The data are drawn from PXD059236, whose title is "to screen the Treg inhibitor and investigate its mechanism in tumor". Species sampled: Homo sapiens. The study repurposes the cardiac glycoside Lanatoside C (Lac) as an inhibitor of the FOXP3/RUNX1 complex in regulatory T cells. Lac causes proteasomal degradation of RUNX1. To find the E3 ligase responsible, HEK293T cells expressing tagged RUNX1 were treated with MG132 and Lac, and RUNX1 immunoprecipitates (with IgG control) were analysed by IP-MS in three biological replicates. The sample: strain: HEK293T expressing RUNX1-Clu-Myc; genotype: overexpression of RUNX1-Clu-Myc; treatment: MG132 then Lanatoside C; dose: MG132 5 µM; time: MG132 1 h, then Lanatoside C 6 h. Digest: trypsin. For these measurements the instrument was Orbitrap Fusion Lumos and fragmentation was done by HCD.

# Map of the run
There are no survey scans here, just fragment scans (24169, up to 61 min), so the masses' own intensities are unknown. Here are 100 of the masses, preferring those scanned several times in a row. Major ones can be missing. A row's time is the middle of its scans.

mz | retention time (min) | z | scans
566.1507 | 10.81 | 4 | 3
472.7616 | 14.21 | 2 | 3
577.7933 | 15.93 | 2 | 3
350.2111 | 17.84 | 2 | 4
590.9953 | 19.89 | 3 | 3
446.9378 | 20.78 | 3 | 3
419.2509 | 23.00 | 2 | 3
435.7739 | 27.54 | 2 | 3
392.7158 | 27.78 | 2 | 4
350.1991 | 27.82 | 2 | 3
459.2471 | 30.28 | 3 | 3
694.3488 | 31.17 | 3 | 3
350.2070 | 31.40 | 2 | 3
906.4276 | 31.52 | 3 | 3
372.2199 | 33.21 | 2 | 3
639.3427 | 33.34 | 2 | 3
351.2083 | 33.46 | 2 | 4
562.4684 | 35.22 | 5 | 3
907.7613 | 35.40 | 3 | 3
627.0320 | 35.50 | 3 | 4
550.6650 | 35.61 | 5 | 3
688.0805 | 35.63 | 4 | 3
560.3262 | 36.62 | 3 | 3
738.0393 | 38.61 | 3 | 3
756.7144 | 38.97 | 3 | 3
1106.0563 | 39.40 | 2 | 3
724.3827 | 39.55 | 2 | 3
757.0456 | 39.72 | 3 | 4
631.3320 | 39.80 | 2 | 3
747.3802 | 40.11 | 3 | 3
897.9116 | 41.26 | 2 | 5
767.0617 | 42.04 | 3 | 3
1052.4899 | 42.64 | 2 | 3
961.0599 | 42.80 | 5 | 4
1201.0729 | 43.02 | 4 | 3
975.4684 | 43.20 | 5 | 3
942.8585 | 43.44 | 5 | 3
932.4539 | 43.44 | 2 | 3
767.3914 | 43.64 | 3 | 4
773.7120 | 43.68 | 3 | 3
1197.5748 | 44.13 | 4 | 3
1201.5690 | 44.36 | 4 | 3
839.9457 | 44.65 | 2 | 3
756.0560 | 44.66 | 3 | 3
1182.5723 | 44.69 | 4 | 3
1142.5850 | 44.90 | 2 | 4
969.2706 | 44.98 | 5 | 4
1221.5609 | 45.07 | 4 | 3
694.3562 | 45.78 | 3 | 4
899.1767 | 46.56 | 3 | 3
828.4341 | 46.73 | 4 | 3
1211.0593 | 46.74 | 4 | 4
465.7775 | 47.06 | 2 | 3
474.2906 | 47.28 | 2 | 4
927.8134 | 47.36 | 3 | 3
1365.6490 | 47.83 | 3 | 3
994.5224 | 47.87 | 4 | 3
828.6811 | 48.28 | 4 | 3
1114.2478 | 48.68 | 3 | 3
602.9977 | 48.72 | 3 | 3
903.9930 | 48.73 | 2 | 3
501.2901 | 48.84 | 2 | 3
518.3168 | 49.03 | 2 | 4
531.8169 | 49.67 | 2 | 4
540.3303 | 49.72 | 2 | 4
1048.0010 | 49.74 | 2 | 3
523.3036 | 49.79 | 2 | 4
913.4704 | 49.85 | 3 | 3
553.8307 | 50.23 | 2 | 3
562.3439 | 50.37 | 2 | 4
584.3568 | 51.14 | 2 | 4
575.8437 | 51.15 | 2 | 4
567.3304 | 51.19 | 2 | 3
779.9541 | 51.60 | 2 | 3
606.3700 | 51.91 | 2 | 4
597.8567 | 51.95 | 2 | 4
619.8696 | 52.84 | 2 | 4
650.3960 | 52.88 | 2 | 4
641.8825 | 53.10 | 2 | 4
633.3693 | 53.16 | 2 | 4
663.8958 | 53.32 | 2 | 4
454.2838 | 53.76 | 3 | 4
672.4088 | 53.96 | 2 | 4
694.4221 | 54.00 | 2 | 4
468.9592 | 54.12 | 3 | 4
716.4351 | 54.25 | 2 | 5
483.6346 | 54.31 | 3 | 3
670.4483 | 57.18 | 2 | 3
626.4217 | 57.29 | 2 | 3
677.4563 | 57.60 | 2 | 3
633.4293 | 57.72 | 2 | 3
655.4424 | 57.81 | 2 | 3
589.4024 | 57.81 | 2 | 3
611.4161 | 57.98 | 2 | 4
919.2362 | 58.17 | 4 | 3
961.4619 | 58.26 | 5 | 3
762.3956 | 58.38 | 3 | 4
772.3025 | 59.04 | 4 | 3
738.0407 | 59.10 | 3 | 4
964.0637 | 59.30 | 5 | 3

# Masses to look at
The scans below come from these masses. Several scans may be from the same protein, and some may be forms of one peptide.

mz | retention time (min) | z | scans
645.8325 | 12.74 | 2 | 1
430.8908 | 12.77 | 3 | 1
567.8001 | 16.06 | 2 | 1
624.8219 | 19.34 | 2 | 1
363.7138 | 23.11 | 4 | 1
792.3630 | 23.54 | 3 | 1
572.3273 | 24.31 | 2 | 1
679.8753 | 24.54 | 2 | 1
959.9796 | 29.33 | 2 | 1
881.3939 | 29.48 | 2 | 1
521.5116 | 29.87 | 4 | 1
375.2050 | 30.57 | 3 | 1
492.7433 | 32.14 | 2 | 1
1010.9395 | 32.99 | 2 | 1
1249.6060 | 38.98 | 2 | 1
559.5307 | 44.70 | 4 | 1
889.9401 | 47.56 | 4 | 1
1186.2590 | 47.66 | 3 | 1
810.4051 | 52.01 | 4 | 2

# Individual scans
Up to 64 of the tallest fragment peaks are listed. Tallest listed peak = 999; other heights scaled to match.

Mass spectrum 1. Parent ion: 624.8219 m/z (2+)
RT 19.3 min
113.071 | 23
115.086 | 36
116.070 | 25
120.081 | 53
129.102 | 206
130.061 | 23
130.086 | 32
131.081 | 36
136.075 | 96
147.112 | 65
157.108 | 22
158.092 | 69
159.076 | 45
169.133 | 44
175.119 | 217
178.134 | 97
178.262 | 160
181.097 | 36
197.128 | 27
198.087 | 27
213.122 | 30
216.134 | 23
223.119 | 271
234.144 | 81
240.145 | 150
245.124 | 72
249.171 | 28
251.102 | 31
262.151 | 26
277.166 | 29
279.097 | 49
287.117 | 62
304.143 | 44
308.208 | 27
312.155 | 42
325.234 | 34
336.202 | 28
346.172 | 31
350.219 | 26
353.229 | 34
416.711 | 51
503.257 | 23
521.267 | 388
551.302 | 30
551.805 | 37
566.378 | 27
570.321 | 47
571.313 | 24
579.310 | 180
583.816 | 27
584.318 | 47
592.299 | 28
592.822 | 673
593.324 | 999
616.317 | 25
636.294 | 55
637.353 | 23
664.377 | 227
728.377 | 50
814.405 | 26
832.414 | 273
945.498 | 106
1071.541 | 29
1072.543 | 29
Peak labels:
precursor-CH4SO++ 592.822
y5 521.267
y8 832.414
b6-CH4SO 664.377
y1 175.119
b2-CH4SO 240.145
y9 945.498
y2-NH3 245.124
y1-NH3 158.092
b2-NH3 287.117
y6 636.294
y8++ 416.711
b6 728.377
b2 304.143
internal PVD 312.155
y10++ 13C 551.805
b3-CH4SO 353.229
y3-NH3 346.172
y10++ 551.302
y8-H2O 814.405
y2 262.151
y5-H2O 503.257
y1-H2O 157.108
Leading candidate: M[Oxidation]RIPVDASTSR (99%)

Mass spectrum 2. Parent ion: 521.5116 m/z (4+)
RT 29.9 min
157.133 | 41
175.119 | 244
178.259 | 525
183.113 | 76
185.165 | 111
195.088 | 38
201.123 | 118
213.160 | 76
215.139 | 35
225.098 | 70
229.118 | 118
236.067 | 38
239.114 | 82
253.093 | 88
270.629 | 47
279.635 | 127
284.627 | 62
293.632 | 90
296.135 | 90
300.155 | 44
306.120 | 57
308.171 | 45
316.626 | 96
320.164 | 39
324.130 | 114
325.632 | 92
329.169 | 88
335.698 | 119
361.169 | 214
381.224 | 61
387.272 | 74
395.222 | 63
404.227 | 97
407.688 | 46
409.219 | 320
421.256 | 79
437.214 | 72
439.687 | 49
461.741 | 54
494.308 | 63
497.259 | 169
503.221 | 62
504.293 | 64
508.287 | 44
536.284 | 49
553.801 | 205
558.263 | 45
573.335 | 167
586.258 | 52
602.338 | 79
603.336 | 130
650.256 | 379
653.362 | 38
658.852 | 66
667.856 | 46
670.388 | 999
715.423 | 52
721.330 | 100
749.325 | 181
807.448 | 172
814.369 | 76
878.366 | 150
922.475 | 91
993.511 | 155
Peak labels:
y6 670.388
b6 650.256
y1 175.119
y10++ 553.801
b7 749.325
y7 807.448
y9++ 497.259
y5 573.335
y9 993.511
b8 878.366
y11++ 603.336
y6++ 335.698
internal VE-CO 201.123
internal VE 229.118
internal ADH 324.130
internal VL-CO 185.165
a7 721.330
y7++ 404.227
b6-H2O++ 316.626
b6++ 325.632
y8 922.475
internal DH 253.093
internal VL 213.160
b8-CH4SO 814.369
y3 387.272
internal LADH 437.214
internal DH-CO 225.098
y12-H2O++ 658.852
y7-H2O++ 395.222
b5 503.221
y8++ 461.741
b6-CH4SO 586.258
b8++ 439.687
y12++ 667.856
internal LAD 300.155
y6-NH3 653.362
Leading candidate: SGDRSM[Oxidation]VEVLADHPGELVR (99%)

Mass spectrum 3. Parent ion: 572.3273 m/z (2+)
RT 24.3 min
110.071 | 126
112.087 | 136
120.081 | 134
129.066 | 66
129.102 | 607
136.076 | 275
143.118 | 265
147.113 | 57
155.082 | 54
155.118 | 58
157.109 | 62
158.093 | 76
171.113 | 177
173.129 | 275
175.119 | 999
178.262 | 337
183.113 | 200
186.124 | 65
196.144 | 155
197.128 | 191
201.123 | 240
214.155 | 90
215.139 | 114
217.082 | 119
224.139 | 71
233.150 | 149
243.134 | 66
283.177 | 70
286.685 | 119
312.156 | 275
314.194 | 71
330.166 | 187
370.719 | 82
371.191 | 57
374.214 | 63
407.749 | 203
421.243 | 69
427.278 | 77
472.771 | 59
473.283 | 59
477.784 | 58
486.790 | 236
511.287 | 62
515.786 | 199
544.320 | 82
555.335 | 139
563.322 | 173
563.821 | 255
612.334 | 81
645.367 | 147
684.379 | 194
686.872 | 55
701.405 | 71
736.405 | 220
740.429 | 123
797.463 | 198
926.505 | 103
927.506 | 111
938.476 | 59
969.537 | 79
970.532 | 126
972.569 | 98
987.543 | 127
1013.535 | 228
Peak labels:
y1 175.119
b3-H2O 312.156
a2 173.129
b2 201.123
y8-NH3 1013.535
y6++ 407.749
b2-H2O 183.113
y8++ 515.786
y6-NH3 797.463
y5-NH3 684.379
b3 330.166
precursor-H2O++ 563.322
y4-NH3 555.335
Imm-R-NH3 112.087
internal SE 217.082
y4++ 286.685
internal EL-CO 215.139
y7-NH3 13C 927.506
y7-NH3 926.505
b8 969.537
y3-NH3 427.278
y1-NH3 158.093
y5 701.405
y2-NH3 314.194
internal EL 243.134
y1-H2O 157.109
internal LEQ 371.191
Leading candidate: LSELEQLRR (99%)

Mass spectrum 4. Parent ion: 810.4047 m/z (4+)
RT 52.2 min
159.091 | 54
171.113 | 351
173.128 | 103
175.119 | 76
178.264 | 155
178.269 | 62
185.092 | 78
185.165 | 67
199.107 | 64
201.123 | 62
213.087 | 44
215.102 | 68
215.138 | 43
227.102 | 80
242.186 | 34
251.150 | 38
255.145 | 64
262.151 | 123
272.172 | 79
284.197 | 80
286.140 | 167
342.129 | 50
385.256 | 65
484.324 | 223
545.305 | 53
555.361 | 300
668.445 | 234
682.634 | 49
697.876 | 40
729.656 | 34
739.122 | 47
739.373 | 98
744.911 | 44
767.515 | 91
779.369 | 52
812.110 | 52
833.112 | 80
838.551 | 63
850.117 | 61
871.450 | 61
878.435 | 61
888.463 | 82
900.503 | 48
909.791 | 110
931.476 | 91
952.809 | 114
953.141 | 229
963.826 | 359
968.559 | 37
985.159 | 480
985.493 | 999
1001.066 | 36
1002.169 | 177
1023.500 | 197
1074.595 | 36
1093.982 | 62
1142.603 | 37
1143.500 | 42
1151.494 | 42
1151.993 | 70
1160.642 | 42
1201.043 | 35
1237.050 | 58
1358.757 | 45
Peak labels:
y25+++ 13C 985.493
y25+++ 985.159
b2 171.113
y5 555.361
y6 668.445
y24+++ 13C 953.141
y4 484.324
y26+++ 1023.500
b3 286.140
y24+++ 952.809
y23+++ 909.791
y25++++ 13C 739.373
y7 767.515
y21+++ 833.112
internal AVL 284.197
y2 272.172
y1 175.119
y3 385.256
y2-NH3 255.145
y8 838.551
y22+++ 871.450
internal DPE 342.129
y25++++ 739.122
Leading candidate: AVDPEDDFQREM[Oxidation]SFYRQAQAAVLAVLPR (99%)

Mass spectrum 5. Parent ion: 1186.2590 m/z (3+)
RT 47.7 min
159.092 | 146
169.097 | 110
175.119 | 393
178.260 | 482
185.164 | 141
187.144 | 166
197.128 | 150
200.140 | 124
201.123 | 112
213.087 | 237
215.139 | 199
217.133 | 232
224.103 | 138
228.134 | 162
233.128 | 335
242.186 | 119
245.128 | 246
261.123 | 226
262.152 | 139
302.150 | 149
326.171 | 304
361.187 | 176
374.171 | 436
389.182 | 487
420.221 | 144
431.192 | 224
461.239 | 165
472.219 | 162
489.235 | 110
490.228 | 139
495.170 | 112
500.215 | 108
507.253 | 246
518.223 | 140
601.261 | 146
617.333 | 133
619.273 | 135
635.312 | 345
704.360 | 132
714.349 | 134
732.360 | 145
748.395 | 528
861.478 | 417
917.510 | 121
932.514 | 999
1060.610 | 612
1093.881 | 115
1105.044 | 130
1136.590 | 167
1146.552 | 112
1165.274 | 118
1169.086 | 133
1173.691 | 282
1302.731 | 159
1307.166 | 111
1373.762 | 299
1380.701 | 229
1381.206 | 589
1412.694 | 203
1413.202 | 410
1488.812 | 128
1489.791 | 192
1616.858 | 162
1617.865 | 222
Peak labels:
y9 932.514
y10 1060.610
y25-CH4SO++ 13C 1381.206
y7 748.395
internal SGPF 389.182
internal PFE 374.171
y8 861.478
y25++ 13C 1413.202
y1 175.119
y6 635.312
internal PDL 326.171
y13 1373.762
y11 1173.691
y2-NH3 245.128
y5 507.253
internal PD 213.087
y25-CH4SO++ 1380.701
internal GPFE 431.192
y15 13C 1617.865
y25++ 1412.694
b2 215.139
a2 187.144
y15 1616.858
internal VQ 228.134
y12 1302.731
b2-H2O 197.128
internal GPF 302.150
b7 732.360
y4 420.221
y2 262.152
y5-NH3 490.228
b7-H2O 714.349
internal PDLYK 617.333
a7 704.360
y14 1488.812
internal KA 200.140
internal LK 242.186
y5-H2O 489.235
Leading candidate: ITSGPFEPDLYKSEM[Oxidation]EVQDAELKALLQSSASR via the M+1 peak (60%); else ITSGPFEPDLYKSEM[Oxidation]EVQ[Deamidated]DAELKALLQSSASR (40%)
The extra dalton could be deamidation or an isotope peak.

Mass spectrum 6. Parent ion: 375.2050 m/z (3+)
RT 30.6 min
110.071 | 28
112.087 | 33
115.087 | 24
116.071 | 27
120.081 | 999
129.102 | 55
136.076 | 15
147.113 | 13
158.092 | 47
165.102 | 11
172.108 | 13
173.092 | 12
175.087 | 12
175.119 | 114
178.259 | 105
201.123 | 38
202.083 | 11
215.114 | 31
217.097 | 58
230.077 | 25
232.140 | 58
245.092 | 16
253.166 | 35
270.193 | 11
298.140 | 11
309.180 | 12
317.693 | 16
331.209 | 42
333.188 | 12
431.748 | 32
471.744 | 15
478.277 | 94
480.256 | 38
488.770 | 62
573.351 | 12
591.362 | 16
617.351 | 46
Peak labels:
Imm-F 120.081
y1 175.119
y4 478.277
y8++ 488.770
y2 232.140
y1-NH3 158.092
y5-NH3 617.351
y3 331.209
y8-NH3++ 480.256
Imm-R-NH3 112.087
y7++ 431.748
y2-NH3 215.114
internal ND 230.077
y5++ 317.693
b2-NH3 245.092
y5-NH3++ 309.180
internal LR 270.193
internal ND-CO 202.083
Leading candidate: FNDLRFVGR (99%)

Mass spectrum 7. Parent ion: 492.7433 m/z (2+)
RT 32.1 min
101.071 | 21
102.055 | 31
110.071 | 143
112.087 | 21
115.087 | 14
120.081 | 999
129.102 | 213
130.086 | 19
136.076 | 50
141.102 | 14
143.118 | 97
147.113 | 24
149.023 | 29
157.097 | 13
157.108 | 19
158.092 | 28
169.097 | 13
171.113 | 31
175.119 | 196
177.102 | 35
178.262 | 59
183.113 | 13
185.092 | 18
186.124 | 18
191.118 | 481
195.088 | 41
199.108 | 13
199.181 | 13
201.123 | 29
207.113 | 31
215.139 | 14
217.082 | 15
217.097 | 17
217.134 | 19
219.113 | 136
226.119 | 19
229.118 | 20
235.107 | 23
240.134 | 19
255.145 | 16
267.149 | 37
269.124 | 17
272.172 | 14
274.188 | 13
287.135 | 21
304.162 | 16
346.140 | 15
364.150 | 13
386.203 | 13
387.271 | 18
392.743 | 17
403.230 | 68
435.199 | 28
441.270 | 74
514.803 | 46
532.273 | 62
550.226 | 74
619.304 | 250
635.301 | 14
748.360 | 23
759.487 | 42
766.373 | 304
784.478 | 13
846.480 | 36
Peak labels:
Imm-F 120.081
a2 191.118
y6 766.373
y5 619.304
y1 175.119
b2 219.113
y3 403.230
y4 532.273
internal FS-CO 207.113
Imm-E 102.055
internal EV-CO 201.123
y1-NH3 158.092
b4-H2O 435.199
y6-H2O 748.360
internal FS 235.107
Imm-R-NH3 112.087
y2-NH3 287.135
internal EV 229.118
y1-H2O 157.108
internal FS-H2O 217.097
y2 304.162
internal SE 217.082
internal FSE-H2O 346.140
internal FSE 364.150
y3-NH3 386.203
Leading candidate: AFFSEVER (99%)

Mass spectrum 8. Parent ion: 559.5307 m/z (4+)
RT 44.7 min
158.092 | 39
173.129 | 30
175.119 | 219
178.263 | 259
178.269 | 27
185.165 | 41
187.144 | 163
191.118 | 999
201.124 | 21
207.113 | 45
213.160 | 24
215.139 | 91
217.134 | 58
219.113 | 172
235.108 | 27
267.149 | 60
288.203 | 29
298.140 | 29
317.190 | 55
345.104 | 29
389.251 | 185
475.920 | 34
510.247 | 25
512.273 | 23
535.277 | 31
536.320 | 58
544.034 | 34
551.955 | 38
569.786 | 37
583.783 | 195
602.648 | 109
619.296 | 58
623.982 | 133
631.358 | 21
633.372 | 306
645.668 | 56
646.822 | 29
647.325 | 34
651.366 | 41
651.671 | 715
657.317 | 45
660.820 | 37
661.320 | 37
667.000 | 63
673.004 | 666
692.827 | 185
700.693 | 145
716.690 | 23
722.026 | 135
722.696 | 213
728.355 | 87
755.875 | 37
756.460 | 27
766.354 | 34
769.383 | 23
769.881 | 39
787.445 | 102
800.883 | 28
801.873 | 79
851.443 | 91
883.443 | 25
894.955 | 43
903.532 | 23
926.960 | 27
Peak labels:
a2 191.118
y16+++ 673.004
y5 633.372
y1 175.119
y3 389.251
b2 219.113
internal TL-CO 187.144
y17+++ 722.026
y15+++ 623.982
y7-CH4SO 787.445
internal TL 215.139
y7 851.443
b12++ 728.355
b13++ 801.873
y4 536.320
y5++ 317.190
internal FS-CO 207.113
y12-NH3++ 13C 769.881
y1-NH3 158.092
y13+++ 551.955
y11+++ 475.920
y2 288.203
y15-NH3++ 926.960
internal FS 235.108
y14-NH3++ 883.443
y12-NH3++ 769.383
Leading candidate: AFFSEVERRFDAM[Oxidation]PFTLR (99%)

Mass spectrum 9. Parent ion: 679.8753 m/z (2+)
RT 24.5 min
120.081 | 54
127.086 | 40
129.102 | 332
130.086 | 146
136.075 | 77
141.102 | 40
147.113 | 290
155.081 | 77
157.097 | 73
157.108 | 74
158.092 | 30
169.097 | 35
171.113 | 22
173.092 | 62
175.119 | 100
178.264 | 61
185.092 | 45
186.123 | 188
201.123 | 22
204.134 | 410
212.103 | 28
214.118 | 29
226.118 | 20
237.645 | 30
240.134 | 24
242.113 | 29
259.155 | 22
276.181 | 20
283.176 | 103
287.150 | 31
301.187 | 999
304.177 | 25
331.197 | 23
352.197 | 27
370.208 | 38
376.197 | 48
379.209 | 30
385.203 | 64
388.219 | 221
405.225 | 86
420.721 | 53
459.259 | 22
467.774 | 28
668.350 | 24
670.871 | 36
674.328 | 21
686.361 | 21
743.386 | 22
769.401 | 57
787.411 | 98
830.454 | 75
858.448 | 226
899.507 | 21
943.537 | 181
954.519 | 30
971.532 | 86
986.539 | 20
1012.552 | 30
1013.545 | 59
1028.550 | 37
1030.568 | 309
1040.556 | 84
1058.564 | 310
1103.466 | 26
Peak labels:
y3 301.187
y2 204.134
y1-H2O 129.102
b10 1058.564
a10 1030.568
y1 147.113
b8 858.448
y4 388.219
y2-H2O 186.123
a9 943.537
y1-NH3 130.086
y3-H2O 283.176
b7 787.411
b3 405.225
b9 971.532
b10-H2O 1040.556
internal PG 155.081
a8 830.454
internal PS-CO 157.097
b7-H2O++ 385.203
internal TA 173.092
b7-H2O 769.401
Imm-F 120.081
b8-H2O++ 420.721
internal PS 185.092
internal PG-CO 127.086
y4-H2O 370.208
precursor-H2O++ 670.871
b2-NH3 287.150
y10 954.519
internal SPG 242.113
b2 304.177
b6-H2O 668.350
internal LS 201.123
b6 686.361
a2 276.181
Leading candidate: RFTPPSTALSPGK (99%)

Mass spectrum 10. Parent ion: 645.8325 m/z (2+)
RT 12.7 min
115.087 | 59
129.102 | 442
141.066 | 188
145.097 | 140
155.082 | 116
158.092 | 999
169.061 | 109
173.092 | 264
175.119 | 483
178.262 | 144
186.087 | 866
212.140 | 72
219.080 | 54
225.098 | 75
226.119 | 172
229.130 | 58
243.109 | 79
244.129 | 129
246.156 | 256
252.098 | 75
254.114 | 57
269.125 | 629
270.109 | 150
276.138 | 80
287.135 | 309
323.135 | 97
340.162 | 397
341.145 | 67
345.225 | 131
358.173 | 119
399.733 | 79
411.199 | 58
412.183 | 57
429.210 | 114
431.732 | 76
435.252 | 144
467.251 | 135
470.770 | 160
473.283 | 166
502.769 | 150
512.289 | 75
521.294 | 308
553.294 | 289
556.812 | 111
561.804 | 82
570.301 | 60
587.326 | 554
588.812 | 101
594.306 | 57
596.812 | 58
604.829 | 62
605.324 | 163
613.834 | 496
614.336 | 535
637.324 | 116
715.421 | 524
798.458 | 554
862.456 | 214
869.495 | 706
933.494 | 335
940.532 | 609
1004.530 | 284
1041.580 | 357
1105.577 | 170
Peak labels:
a2 158.092
b2 186.087
y8-CH4SO 869.495
b3-H2O 269.125
y9-CH4SO 940.532
y5 587.326
y7-CH4SO 798.458
precursor-CH4SO++ 13C 614.336
y6 715.421
precursor-CH4SO++ 613.834
y1 175.119
b4-H2O 340.162
y10-CH4SO 1041.580
y8 933.494
b3 287.135
y10-CH4SO++ 521.294
y10++ 553.294
y9 1004.530
internal AT 173.092
y2 246.156
y7 862.456
internal ATA-H2O 226.119
y10 1105.577
y4 473.283
y9-CH4SO++ 470.770
b3-NH3 270.109
y9++ 502.769
y8-CH4SO++ 435.252
internal AT-CO 145.097
y8++ 467.251
y3 345.225
internal ATA 244.129
b4 358.173
internal AT-H2O 155.082
precursor-NH3++ 637.324
b5 429.210
y11-CH4SO++ 556.812
b2-NH3 169.061
y11++ 588.812
internal M[Oxidation]K 276.138
y7-CH4SO++ 399.733
internal NQ 243.109
y7++ 431.732
b4-NH3 341.145
y5-NH3 570.301
b5-H2O 411.199
y2-NH3 229.130
b5-NH3 412.183
internal AM[Oxidation] 219.080
Leading candidate: NATAAM[Oxidation]KNQVAR (99%)

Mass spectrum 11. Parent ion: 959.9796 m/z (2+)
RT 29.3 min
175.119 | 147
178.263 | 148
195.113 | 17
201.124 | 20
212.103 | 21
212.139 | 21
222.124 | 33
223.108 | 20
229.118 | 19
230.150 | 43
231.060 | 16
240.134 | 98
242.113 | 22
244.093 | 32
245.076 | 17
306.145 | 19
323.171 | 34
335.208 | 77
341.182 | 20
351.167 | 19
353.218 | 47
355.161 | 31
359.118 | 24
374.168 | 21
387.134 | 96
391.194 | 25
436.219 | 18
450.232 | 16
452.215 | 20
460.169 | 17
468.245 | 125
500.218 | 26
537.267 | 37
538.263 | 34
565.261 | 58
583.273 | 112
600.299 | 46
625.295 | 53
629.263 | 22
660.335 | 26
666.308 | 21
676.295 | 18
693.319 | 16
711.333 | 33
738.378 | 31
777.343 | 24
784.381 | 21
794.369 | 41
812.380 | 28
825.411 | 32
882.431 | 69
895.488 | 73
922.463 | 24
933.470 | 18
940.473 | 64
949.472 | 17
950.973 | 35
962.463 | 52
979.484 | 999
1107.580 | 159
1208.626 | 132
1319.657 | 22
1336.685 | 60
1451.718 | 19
Peak labels:
y9 979.484
y10 1107.580
y1 175.119
y11 1208.626
b4 468.245
b5 583.273
b2 240.134
b3-H2O 335.208
y8 882.431
b8 940.473
y12 1336.685
b5-H2O 565.261
y5 625.295
y9-NH3 962.463
b3 353.218
internal TK 230.150
b7-H2O 794.369
precursor-H2O++ 950.973
y4 538.263
b6 711.333
b2-H2O 222.124
internal DQ 244.093
y7 825.411
y6 738.378
b7 812.380
y12-NH3++ 660.335
y3 391.194
internal DDQ 359.118
b8-H2O 922.463
internal PGS 242.113
y12-NH3 1319.657
a2 212.139
y3-NH3 374.168
a7 784.381
internal SL 201.124
b2-NH3 223.108
internal LD 229.118
y13 1451.718
internal DDQT 460.169
b6-H2O 693.319
b4-H2O 450.232
internal DD 231.060
Leading candidate: [Gln->pyro-Glu]-QKLDDQTKPGSLSFSER (99%)

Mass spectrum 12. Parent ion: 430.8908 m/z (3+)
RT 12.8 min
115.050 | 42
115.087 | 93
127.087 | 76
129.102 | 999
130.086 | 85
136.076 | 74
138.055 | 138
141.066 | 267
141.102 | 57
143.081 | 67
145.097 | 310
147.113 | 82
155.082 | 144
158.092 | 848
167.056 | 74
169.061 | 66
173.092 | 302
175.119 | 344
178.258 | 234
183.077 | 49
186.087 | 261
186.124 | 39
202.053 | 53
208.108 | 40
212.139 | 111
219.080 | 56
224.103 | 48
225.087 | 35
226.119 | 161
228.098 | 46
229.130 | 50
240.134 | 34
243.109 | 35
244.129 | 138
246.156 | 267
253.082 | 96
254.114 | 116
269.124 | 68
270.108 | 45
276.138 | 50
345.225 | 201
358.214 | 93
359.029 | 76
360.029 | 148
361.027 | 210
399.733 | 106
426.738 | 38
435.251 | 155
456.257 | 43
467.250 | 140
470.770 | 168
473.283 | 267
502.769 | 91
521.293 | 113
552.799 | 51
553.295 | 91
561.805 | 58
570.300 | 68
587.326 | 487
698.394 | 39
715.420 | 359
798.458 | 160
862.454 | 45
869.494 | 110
Same neutral mass as scan 10, at another charge and at about the same time. Recurring here: that scan's y3, y4, y5, y6, y7, y8++, y9++ and y10++.
Peak labels:
a2 158.092
y5 587.326
y6 715.420
y1 175.119
internal AT-CO 145.097
internal AT 173.092
y2 246.156
y4 473.283
b2 186.087
y3 345.225
y9-CH4SO++ 470.770
internal ATA-H2O 226.119
y7-CH4SO 798.458
y8-CH4SO++ 435.251
internal AT-H2O 155.082
y8++ 467.250
internal ATA 244.129
y10-CH4SO++ 521.293
y8-CH4SO 869.494
y6++ 358.214
internal AA-CO 115.087
y10++ 553.295
y9++ 502.769
b3-H2O 269.124
y5-NH3 570.300
internal AA 143.081
b2-NH3 169.061
internal AM[Oxidation] 219.080
y2-NH3 229.130
internal M[Oxidation]K 276.138
y7 862.454
b3-NH3 270.108
y4-NH3 456.257
y6-NH3 698.394
internal NQ 243.109
Leading candidate: NATAAM[Oxidation]KNQVAR (99%)

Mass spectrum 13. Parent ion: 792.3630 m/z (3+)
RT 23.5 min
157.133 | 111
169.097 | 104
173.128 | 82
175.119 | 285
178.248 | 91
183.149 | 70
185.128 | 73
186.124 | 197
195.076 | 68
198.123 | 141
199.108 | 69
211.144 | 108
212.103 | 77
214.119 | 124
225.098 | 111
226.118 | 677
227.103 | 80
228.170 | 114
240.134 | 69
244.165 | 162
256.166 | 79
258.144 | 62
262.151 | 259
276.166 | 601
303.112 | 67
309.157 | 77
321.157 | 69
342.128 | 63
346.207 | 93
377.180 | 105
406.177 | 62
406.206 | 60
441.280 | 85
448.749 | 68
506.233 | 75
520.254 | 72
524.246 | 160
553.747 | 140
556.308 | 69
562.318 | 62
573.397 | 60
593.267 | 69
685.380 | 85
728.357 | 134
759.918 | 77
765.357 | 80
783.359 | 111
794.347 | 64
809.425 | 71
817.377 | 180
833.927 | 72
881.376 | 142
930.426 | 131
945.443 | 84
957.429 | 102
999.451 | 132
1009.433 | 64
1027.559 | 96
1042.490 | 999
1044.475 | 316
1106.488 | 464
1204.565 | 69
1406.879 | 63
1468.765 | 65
Peak labels:
y9-CH4SO 1042.490
y2 276.166
y9 1106.488
b10 1044.475
y1 175.119
y7-CH4SO 817.377
a3 244.165
b5 524.246
y7 881.376
y9++ 553.747
b9 930.426
b8 783.359
y8-CH4SO 945.443
b8-H2O 765.357
b5-H2O 506.233
b6-H2O 593.267
y6 794.347
y8 1009.433
Leading candidate: ASLN[Deamidated]HSTAFNPQPQSQM[Oxidation]QDTR (90%)

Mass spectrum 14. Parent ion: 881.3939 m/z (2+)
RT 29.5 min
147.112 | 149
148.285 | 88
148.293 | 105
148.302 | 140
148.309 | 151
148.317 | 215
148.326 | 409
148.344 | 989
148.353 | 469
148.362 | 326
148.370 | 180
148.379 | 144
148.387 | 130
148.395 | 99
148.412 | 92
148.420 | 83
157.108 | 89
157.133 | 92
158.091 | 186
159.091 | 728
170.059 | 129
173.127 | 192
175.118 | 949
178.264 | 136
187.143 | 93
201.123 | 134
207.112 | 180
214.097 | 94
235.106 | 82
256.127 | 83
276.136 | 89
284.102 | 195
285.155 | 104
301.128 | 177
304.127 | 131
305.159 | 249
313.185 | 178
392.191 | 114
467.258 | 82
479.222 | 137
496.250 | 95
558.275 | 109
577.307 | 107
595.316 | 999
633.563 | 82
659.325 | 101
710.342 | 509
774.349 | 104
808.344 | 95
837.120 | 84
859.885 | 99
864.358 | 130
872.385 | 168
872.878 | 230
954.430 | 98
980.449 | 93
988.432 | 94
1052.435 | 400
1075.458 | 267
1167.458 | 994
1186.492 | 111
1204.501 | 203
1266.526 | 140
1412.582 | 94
Peak labels:
y5 595.316
b9 1167.458
y1 175.118
Imm-W 159.091
y6 710.342
b8 1052.435
y9 1075.458
y2-NH3 305.159
precursor-NH3++ 872.878
y10 1204.501
b2-NH3 284.102
y1-NH3 158.091
internal SF-CO 207.112
b2 301.128
precursor-H2O++ 872.385
b10 1266.526
y4-NH3 479.222
y3-NH3 392.191
y10-H2O 1186.492
b4 558.275
y5-H2O 577.307
b6 774.349
y4 496.250
y7-NH3 808.344
y8 988.432
y1-H2O 157.108
internal SF 235.106
Leading candidate: WNTRESYDDVSSFR (99%)

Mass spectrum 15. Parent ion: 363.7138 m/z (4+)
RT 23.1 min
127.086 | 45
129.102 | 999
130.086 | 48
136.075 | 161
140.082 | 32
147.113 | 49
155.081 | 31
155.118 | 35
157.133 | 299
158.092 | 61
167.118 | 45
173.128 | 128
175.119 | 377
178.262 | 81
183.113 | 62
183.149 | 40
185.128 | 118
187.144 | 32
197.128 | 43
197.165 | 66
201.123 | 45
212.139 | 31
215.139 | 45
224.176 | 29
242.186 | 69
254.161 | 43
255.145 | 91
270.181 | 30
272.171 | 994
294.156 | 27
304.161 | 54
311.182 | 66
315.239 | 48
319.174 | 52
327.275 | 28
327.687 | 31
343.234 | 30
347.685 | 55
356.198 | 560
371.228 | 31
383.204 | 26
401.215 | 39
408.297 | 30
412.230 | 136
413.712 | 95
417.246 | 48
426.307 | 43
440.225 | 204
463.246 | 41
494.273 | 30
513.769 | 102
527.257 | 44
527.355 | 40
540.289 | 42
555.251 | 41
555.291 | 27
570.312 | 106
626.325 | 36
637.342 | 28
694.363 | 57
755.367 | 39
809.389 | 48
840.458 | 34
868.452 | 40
Peak labels:
y2 272.171
y6++ 356.198
y1 175.119
a2 157.133
internal GPRE 440.225
internal TV-CO 173.128
b2 185.128
y10++ 570.312
y9++ 513.769
y7++ 413.712
y2-NH3 255.145
internal IK 242.186
internal GPR 311.182
internal TV-H2O 183.113
y1-NH3 158.092
y6-NH3 694.363
y6-NH3++ 347.685
y5-NH3++ 319.174
y7-NH3 809.389
internal TV 201.123
b2-H2O 167.118
internal IT 215.139
internal GP-CO 127.086
b4 426.307
y2-H2O 254.161
internal IT-H2O 197.128
y4-NH3 540.289
y8++ 463.246
b5 527.355
y3 401.215
internal IT-CO 187.144
y5++ 327.687
b7++ 371.228
internal GP 155.081
internal KIT 343.234
b4-H2O 408.297
y5-NH3 637.342
y3-H2O 383.204
Leading candidate: AIKITVDGPREPR (99%)

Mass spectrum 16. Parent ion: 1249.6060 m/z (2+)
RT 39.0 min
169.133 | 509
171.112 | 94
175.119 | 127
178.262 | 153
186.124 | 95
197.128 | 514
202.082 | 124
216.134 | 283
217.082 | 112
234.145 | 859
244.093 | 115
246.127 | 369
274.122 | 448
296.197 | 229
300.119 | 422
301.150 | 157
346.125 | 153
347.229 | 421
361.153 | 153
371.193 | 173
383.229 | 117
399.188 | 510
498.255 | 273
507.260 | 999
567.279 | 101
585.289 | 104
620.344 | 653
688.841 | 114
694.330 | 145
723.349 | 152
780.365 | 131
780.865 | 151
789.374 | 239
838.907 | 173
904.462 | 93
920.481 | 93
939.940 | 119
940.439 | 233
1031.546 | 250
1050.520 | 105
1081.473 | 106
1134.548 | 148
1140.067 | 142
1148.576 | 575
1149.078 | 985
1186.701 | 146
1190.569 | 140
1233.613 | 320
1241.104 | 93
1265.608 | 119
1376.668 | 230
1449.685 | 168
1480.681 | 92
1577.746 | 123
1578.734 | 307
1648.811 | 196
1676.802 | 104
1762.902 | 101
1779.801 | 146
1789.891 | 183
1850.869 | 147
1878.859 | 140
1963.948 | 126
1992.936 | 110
Peak labels:
y4 507.260
y20++ 13C 1149.078
y2 234.145
y5 620.344
y20++ 1148.576
internal PV 197.128
b4 399.188
internal PV-CO 169.133
internal LC[Carbamidomethyl] 274.122
b3 300.119
y3 347.229
internal LC[Carbamidomethyl]-CO 246.127
b11 1233.613
b14 1578.734
y2-H2O 216.134
b5 498.255
y14-NH3++ 789.374
b17++ 13C 940.439
internal PVV 296.197
a4 371.193
b13 1449.685
internal SNV 301.150
internal SEE 346.125
internal C[Carbamidomethyl]LS 361.153
b14-H2O++ 780.865
b10 1134.548
a17 1850.869
b16 1779.801
y20-NH3++ 1140.067
b17 1878.859
internal SN 202.082
y14-NH3 1577.746
y11 1265.608
b17++ 939.940
internal PVVS 383.229
internal SE 217.082
y18++ 1050.520
b6 585.289
b6-H2O 567.279
y8 920.481
precursor-NH3++ 1241.104
b8 904.462
Leading candidate: SDPVVSYRETVSEESNVLC[Carbamidomethyl]LSK (99%)

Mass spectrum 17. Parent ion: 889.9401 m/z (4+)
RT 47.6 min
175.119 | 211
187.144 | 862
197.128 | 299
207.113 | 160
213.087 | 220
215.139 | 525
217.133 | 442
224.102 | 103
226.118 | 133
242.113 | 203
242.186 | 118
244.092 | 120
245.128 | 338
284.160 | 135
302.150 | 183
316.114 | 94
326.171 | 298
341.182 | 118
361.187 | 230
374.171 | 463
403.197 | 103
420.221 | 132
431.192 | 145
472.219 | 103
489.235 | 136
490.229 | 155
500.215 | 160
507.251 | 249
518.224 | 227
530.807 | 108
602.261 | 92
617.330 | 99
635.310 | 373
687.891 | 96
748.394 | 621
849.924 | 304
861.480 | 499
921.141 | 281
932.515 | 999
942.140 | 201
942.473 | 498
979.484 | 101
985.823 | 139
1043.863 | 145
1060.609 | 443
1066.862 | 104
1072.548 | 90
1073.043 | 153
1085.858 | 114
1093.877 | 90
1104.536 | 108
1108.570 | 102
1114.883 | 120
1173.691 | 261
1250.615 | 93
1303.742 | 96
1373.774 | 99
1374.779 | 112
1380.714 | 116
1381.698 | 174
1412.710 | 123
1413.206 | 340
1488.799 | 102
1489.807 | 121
Peak labels:
y9 932.515
a2 187.144
y7 748.394
b2 215.139
y8 861.480
y25+++ 942.473
internal PFE 374.171
y10 1060.609
internal PF-CO 217.133
y6 635.310
y25++ 1413.206
internal PF 245.128
b2-H2O 197.128
internal PDL 326.171
y11 1173.691
y5 507.251
internal PD 213.087
y1 175.119
internal SGP 242.113
internal GPF 302.150
y5-NH3 490.229
internal GPFE 431.192
internal PDLY 489.235
b3-H2O 284.160
y4 420.221
y14 13C 1489.807
internal LK 242.186
b4-H2O 341.182
y29+++ 1085.858
y13 13C 1374.779
y10++ 530.807
y28+++ 1066.862
internal SGP-H2O 224.102
y4-NH3 403.197
y14 1488.799
internal PDLYK 617.330
y13 1373.774
internal Q[Deamidated]DA 316.114
y22++ 1250.615
Leading candidate: ITSGPFEPDLYKSEM[Oxidation]EVQ[Deamidated]DAELKALLQSSASR (55%); else ITSGPFEPDLYKSEM[Oxidation]EVQDAELKALLQSSASR via the M+1 peak (15%)
The extra dalton could be deamidation or an isotope peak.

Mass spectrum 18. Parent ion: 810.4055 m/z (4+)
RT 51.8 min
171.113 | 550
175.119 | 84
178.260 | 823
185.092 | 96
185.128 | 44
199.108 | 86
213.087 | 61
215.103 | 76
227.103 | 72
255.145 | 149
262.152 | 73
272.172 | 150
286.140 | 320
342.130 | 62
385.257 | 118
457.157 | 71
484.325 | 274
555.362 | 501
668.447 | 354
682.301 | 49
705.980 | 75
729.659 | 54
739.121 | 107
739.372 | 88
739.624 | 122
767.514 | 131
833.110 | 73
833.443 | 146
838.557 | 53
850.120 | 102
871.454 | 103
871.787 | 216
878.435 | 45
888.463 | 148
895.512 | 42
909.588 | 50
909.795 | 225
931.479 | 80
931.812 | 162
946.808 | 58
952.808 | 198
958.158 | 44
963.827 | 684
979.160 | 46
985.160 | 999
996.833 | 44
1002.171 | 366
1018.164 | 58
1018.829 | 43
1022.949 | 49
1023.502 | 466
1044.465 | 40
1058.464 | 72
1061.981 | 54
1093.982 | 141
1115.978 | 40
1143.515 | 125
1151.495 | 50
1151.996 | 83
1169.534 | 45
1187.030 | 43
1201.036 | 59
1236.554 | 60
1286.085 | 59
Same precursor as scan 4 and at about the same time. Recurring here: scan 4's y8, y21+++, y22+++, y23+++, y24+++, y25+++, y25++++ and y26+++.
Peak labels:
y25+++ 985.160
b2 171.113
y5 555.362
y26+++ 1023.502
y6 668.447
b3 286.140
y4 484.325
y23+++ 909.795
y22+++ 13C 871.787
y24+++ 952.808
y2 272.172
y2-NH3 255.145
y21+++ 13C 833.443
y7 767.514
y25++++ 13C2 739.624
y3 385.257
y25++++ 739.121
y22+++ 871.454
internal DP-CO 185.092
y25++++ 13C 739.372
internal PE-CO 199.108
y1 175.119
internal VD 215.103
y21+++ 833.110
internal PE 227.103
internal DPED 457.157
internal DPE 342.130
internal DP 213.087
b21++ 1236.554
b20++ 1201.036
b22++ 1286.085
y8 838.557
y9 909.588
internal LA 185.128
y16++ 895.512
Leading candidate: AVDPEDDFQREM[Oxidation]SFYRQAQAAVLAVLPR (99%)

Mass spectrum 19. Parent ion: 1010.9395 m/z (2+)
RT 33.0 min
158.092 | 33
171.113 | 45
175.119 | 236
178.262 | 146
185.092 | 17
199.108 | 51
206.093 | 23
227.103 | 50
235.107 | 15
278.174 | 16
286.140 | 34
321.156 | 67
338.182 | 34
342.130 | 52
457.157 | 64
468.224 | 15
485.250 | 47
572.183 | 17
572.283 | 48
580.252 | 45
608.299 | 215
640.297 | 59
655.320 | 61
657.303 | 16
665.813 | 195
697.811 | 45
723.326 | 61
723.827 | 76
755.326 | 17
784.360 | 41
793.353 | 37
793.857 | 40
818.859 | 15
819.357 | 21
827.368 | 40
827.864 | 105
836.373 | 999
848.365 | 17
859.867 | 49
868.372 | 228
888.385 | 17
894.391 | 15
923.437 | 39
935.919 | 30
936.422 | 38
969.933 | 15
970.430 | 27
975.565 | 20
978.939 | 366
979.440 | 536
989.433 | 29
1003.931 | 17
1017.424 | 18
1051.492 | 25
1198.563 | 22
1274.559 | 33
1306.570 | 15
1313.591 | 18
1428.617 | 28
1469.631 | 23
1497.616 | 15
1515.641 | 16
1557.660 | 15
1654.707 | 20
Compared with scan 4, the neutral mass is about 1217.73 Da lighter. Shared peaks include scan 4's b2, b3 and y1.
Peak labels:
y13-CH4SO++ 836.373
precursor-CH4SO++ 13C 979.440
precursor-CH4SO++ 978.939
y1 175.119
y13++ 868.372
y9-CH4SO++ 608.299
y10-CH4SO++ 665.813
y11-CH4SO++ 13C 723.827
y2-NH3 321.156
internal DPED 457.157
y11-CH4SO++ 723.326
y5-CH4SO 655.320
y9++ 640.297
internal DPE 342.130
y13-NH3++ 859.867
y4 572.283
y3 485.250
b2 171.113
y10++ 697.811
y6-CH4SO 784.360
b3 286.140
y2 338.182
y1-NH3 158.092
b9 1017.424
y6 848.365
y11++ 755.326
y3-NH3 468.224
Leading candidate: AVDPEDDFQREM[Oxidation]SFYR (99%)

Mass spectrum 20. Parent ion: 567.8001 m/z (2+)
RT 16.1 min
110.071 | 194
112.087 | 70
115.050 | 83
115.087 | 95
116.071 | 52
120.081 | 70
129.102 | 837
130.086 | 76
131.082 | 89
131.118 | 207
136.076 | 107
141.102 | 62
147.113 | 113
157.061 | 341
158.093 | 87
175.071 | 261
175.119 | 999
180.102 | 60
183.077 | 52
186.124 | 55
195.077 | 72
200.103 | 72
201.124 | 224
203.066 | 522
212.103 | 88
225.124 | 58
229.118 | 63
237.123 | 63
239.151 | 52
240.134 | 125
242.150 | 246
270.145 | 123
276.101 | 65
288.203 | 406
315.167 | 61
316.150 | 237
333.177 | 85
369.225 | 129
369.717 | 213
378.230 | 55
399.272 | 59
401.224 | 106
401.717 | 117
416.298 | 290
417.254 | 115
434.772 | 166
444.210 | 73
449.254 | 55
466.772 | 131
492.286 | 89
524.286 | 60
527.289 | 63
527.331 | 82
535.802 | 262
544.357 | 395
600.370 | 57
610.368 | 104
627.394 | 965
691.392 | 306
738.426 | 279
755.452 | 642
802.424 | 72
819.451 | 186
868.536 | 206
Peak labels:
y1 175.119
y5-CH4SO 627.394
y6-CH4SO 755.452
b2 203.066
y2 288.203
y4 544.357
y5 691.392
y3 416.298
precursor-CH4SO++ 535.802
a2 175.071
b3 316.150
y7-CH4SO 868.536
y6 819.451
y7-CH4SO++ 434.772
y7++ 466.772
y6-NH3++ 401.717
y8-CH4SO++ 492.286
y1-NH3 158.093
y4-NH3 527.331
b4 444.210
y6-NH3 802.424
Imm-R-NH3 112.087
y8++ 524.286
y3-NH3 399.272
Leading candidate: SDLQM[Oxidation]QKIR (99%)

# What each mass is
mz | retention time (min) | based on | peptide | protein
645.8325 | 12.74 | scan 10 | NATAAM[Oxidation]KNQVAR | RUNX1
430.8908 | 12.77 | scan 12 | NATAAM[Oxidation]KNQVAR | RUNX1
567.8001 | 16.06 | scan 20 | SDLQM[Oxidation]QKIR | EBNA1BP2
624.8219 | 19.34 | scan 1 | M[Oxidation]RIPVDASTSR | RUNX1
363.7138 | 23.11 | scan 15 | AIKITVDGPREPR | RUNX1
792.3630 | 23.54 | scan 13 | ASLN[Deamidated]HSTAFNPQPQSQM[Oxidation]QDTR | RUNX1
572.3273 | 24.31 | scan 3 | LSELEQLRR | RUNX1
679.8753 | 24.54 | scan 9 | RFTPPSTALSPGK | RUNX1
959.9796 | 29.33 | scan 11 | [Gln->pyro-Glu]-QKLDDQTKPGSLSFSER | RUNX1
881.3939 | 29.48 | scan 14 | WNTRESYDDVSSFR | EBNA1BP2
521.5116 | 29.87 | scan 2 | SGDRSM[Oxidation]VEVLADHPGELVR | RUNX1
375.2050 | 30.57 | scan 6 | FNDLRFVGR | RUNX1 (or a close relative)
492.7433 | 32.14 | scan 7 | AFFSEVER | PA2G4
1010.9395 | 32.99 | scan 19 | AVDPEDDFQREM[Oxidation]SFYR | EBNA1BP2
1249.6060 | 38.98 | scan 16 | SDPVVSYRETVSEESNVLC[Carbamidomethyl]LSK | EEF2
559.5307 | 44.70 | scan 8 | AFFSEVERRFDAM[Oxidation]PFTLR | PA2G4
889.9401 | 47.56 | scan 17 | ITSGPFEPDLYKSEM[Oxidation]EVQ[Deamidated]DAELKALLQSSASR (uncertain) | PA2G4, if the peptide is right
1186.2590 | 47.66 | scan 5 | ITSGPFEPDLYKSEM[Oxidation]EVQDAELKALLQSSASR via the M+1 peak (uncertain) | PA2G4
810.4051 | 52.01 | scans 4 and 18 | AVDPEDDFQREM[Oxidation]SFYRQAQAAVLAVLPR | EBNA1BP2

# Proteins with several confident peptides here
- Scans 1, 2, 3, 6, 9, 10, 11, 12, 13 and 15: 9 peptides of Runt-related transcription factor 1 (RUNX1, Q01196). These scans cover residues 1-24, 46-64, 119-139, 165-177, 181-206 and 224-244 of its 453 residues. 1 of the peptides could also come from a close relative.
- Scans 4, 14, 18, 19 and 20: 4 peptides of Probable rRNA-processing protein EBP2 (EBNA1BP2, Q99848). These scans cover residues 95-122, 143-151 and 259-272 of its 306 residues.
- Scans 5, 7 and 8: 3 peptides of Proliferation-associated protein 2G4 (PA2G4, Q9UQ80). These scans cover residues 264-281 and 333-364 of its 394 residues. Scan 17 may belong here too.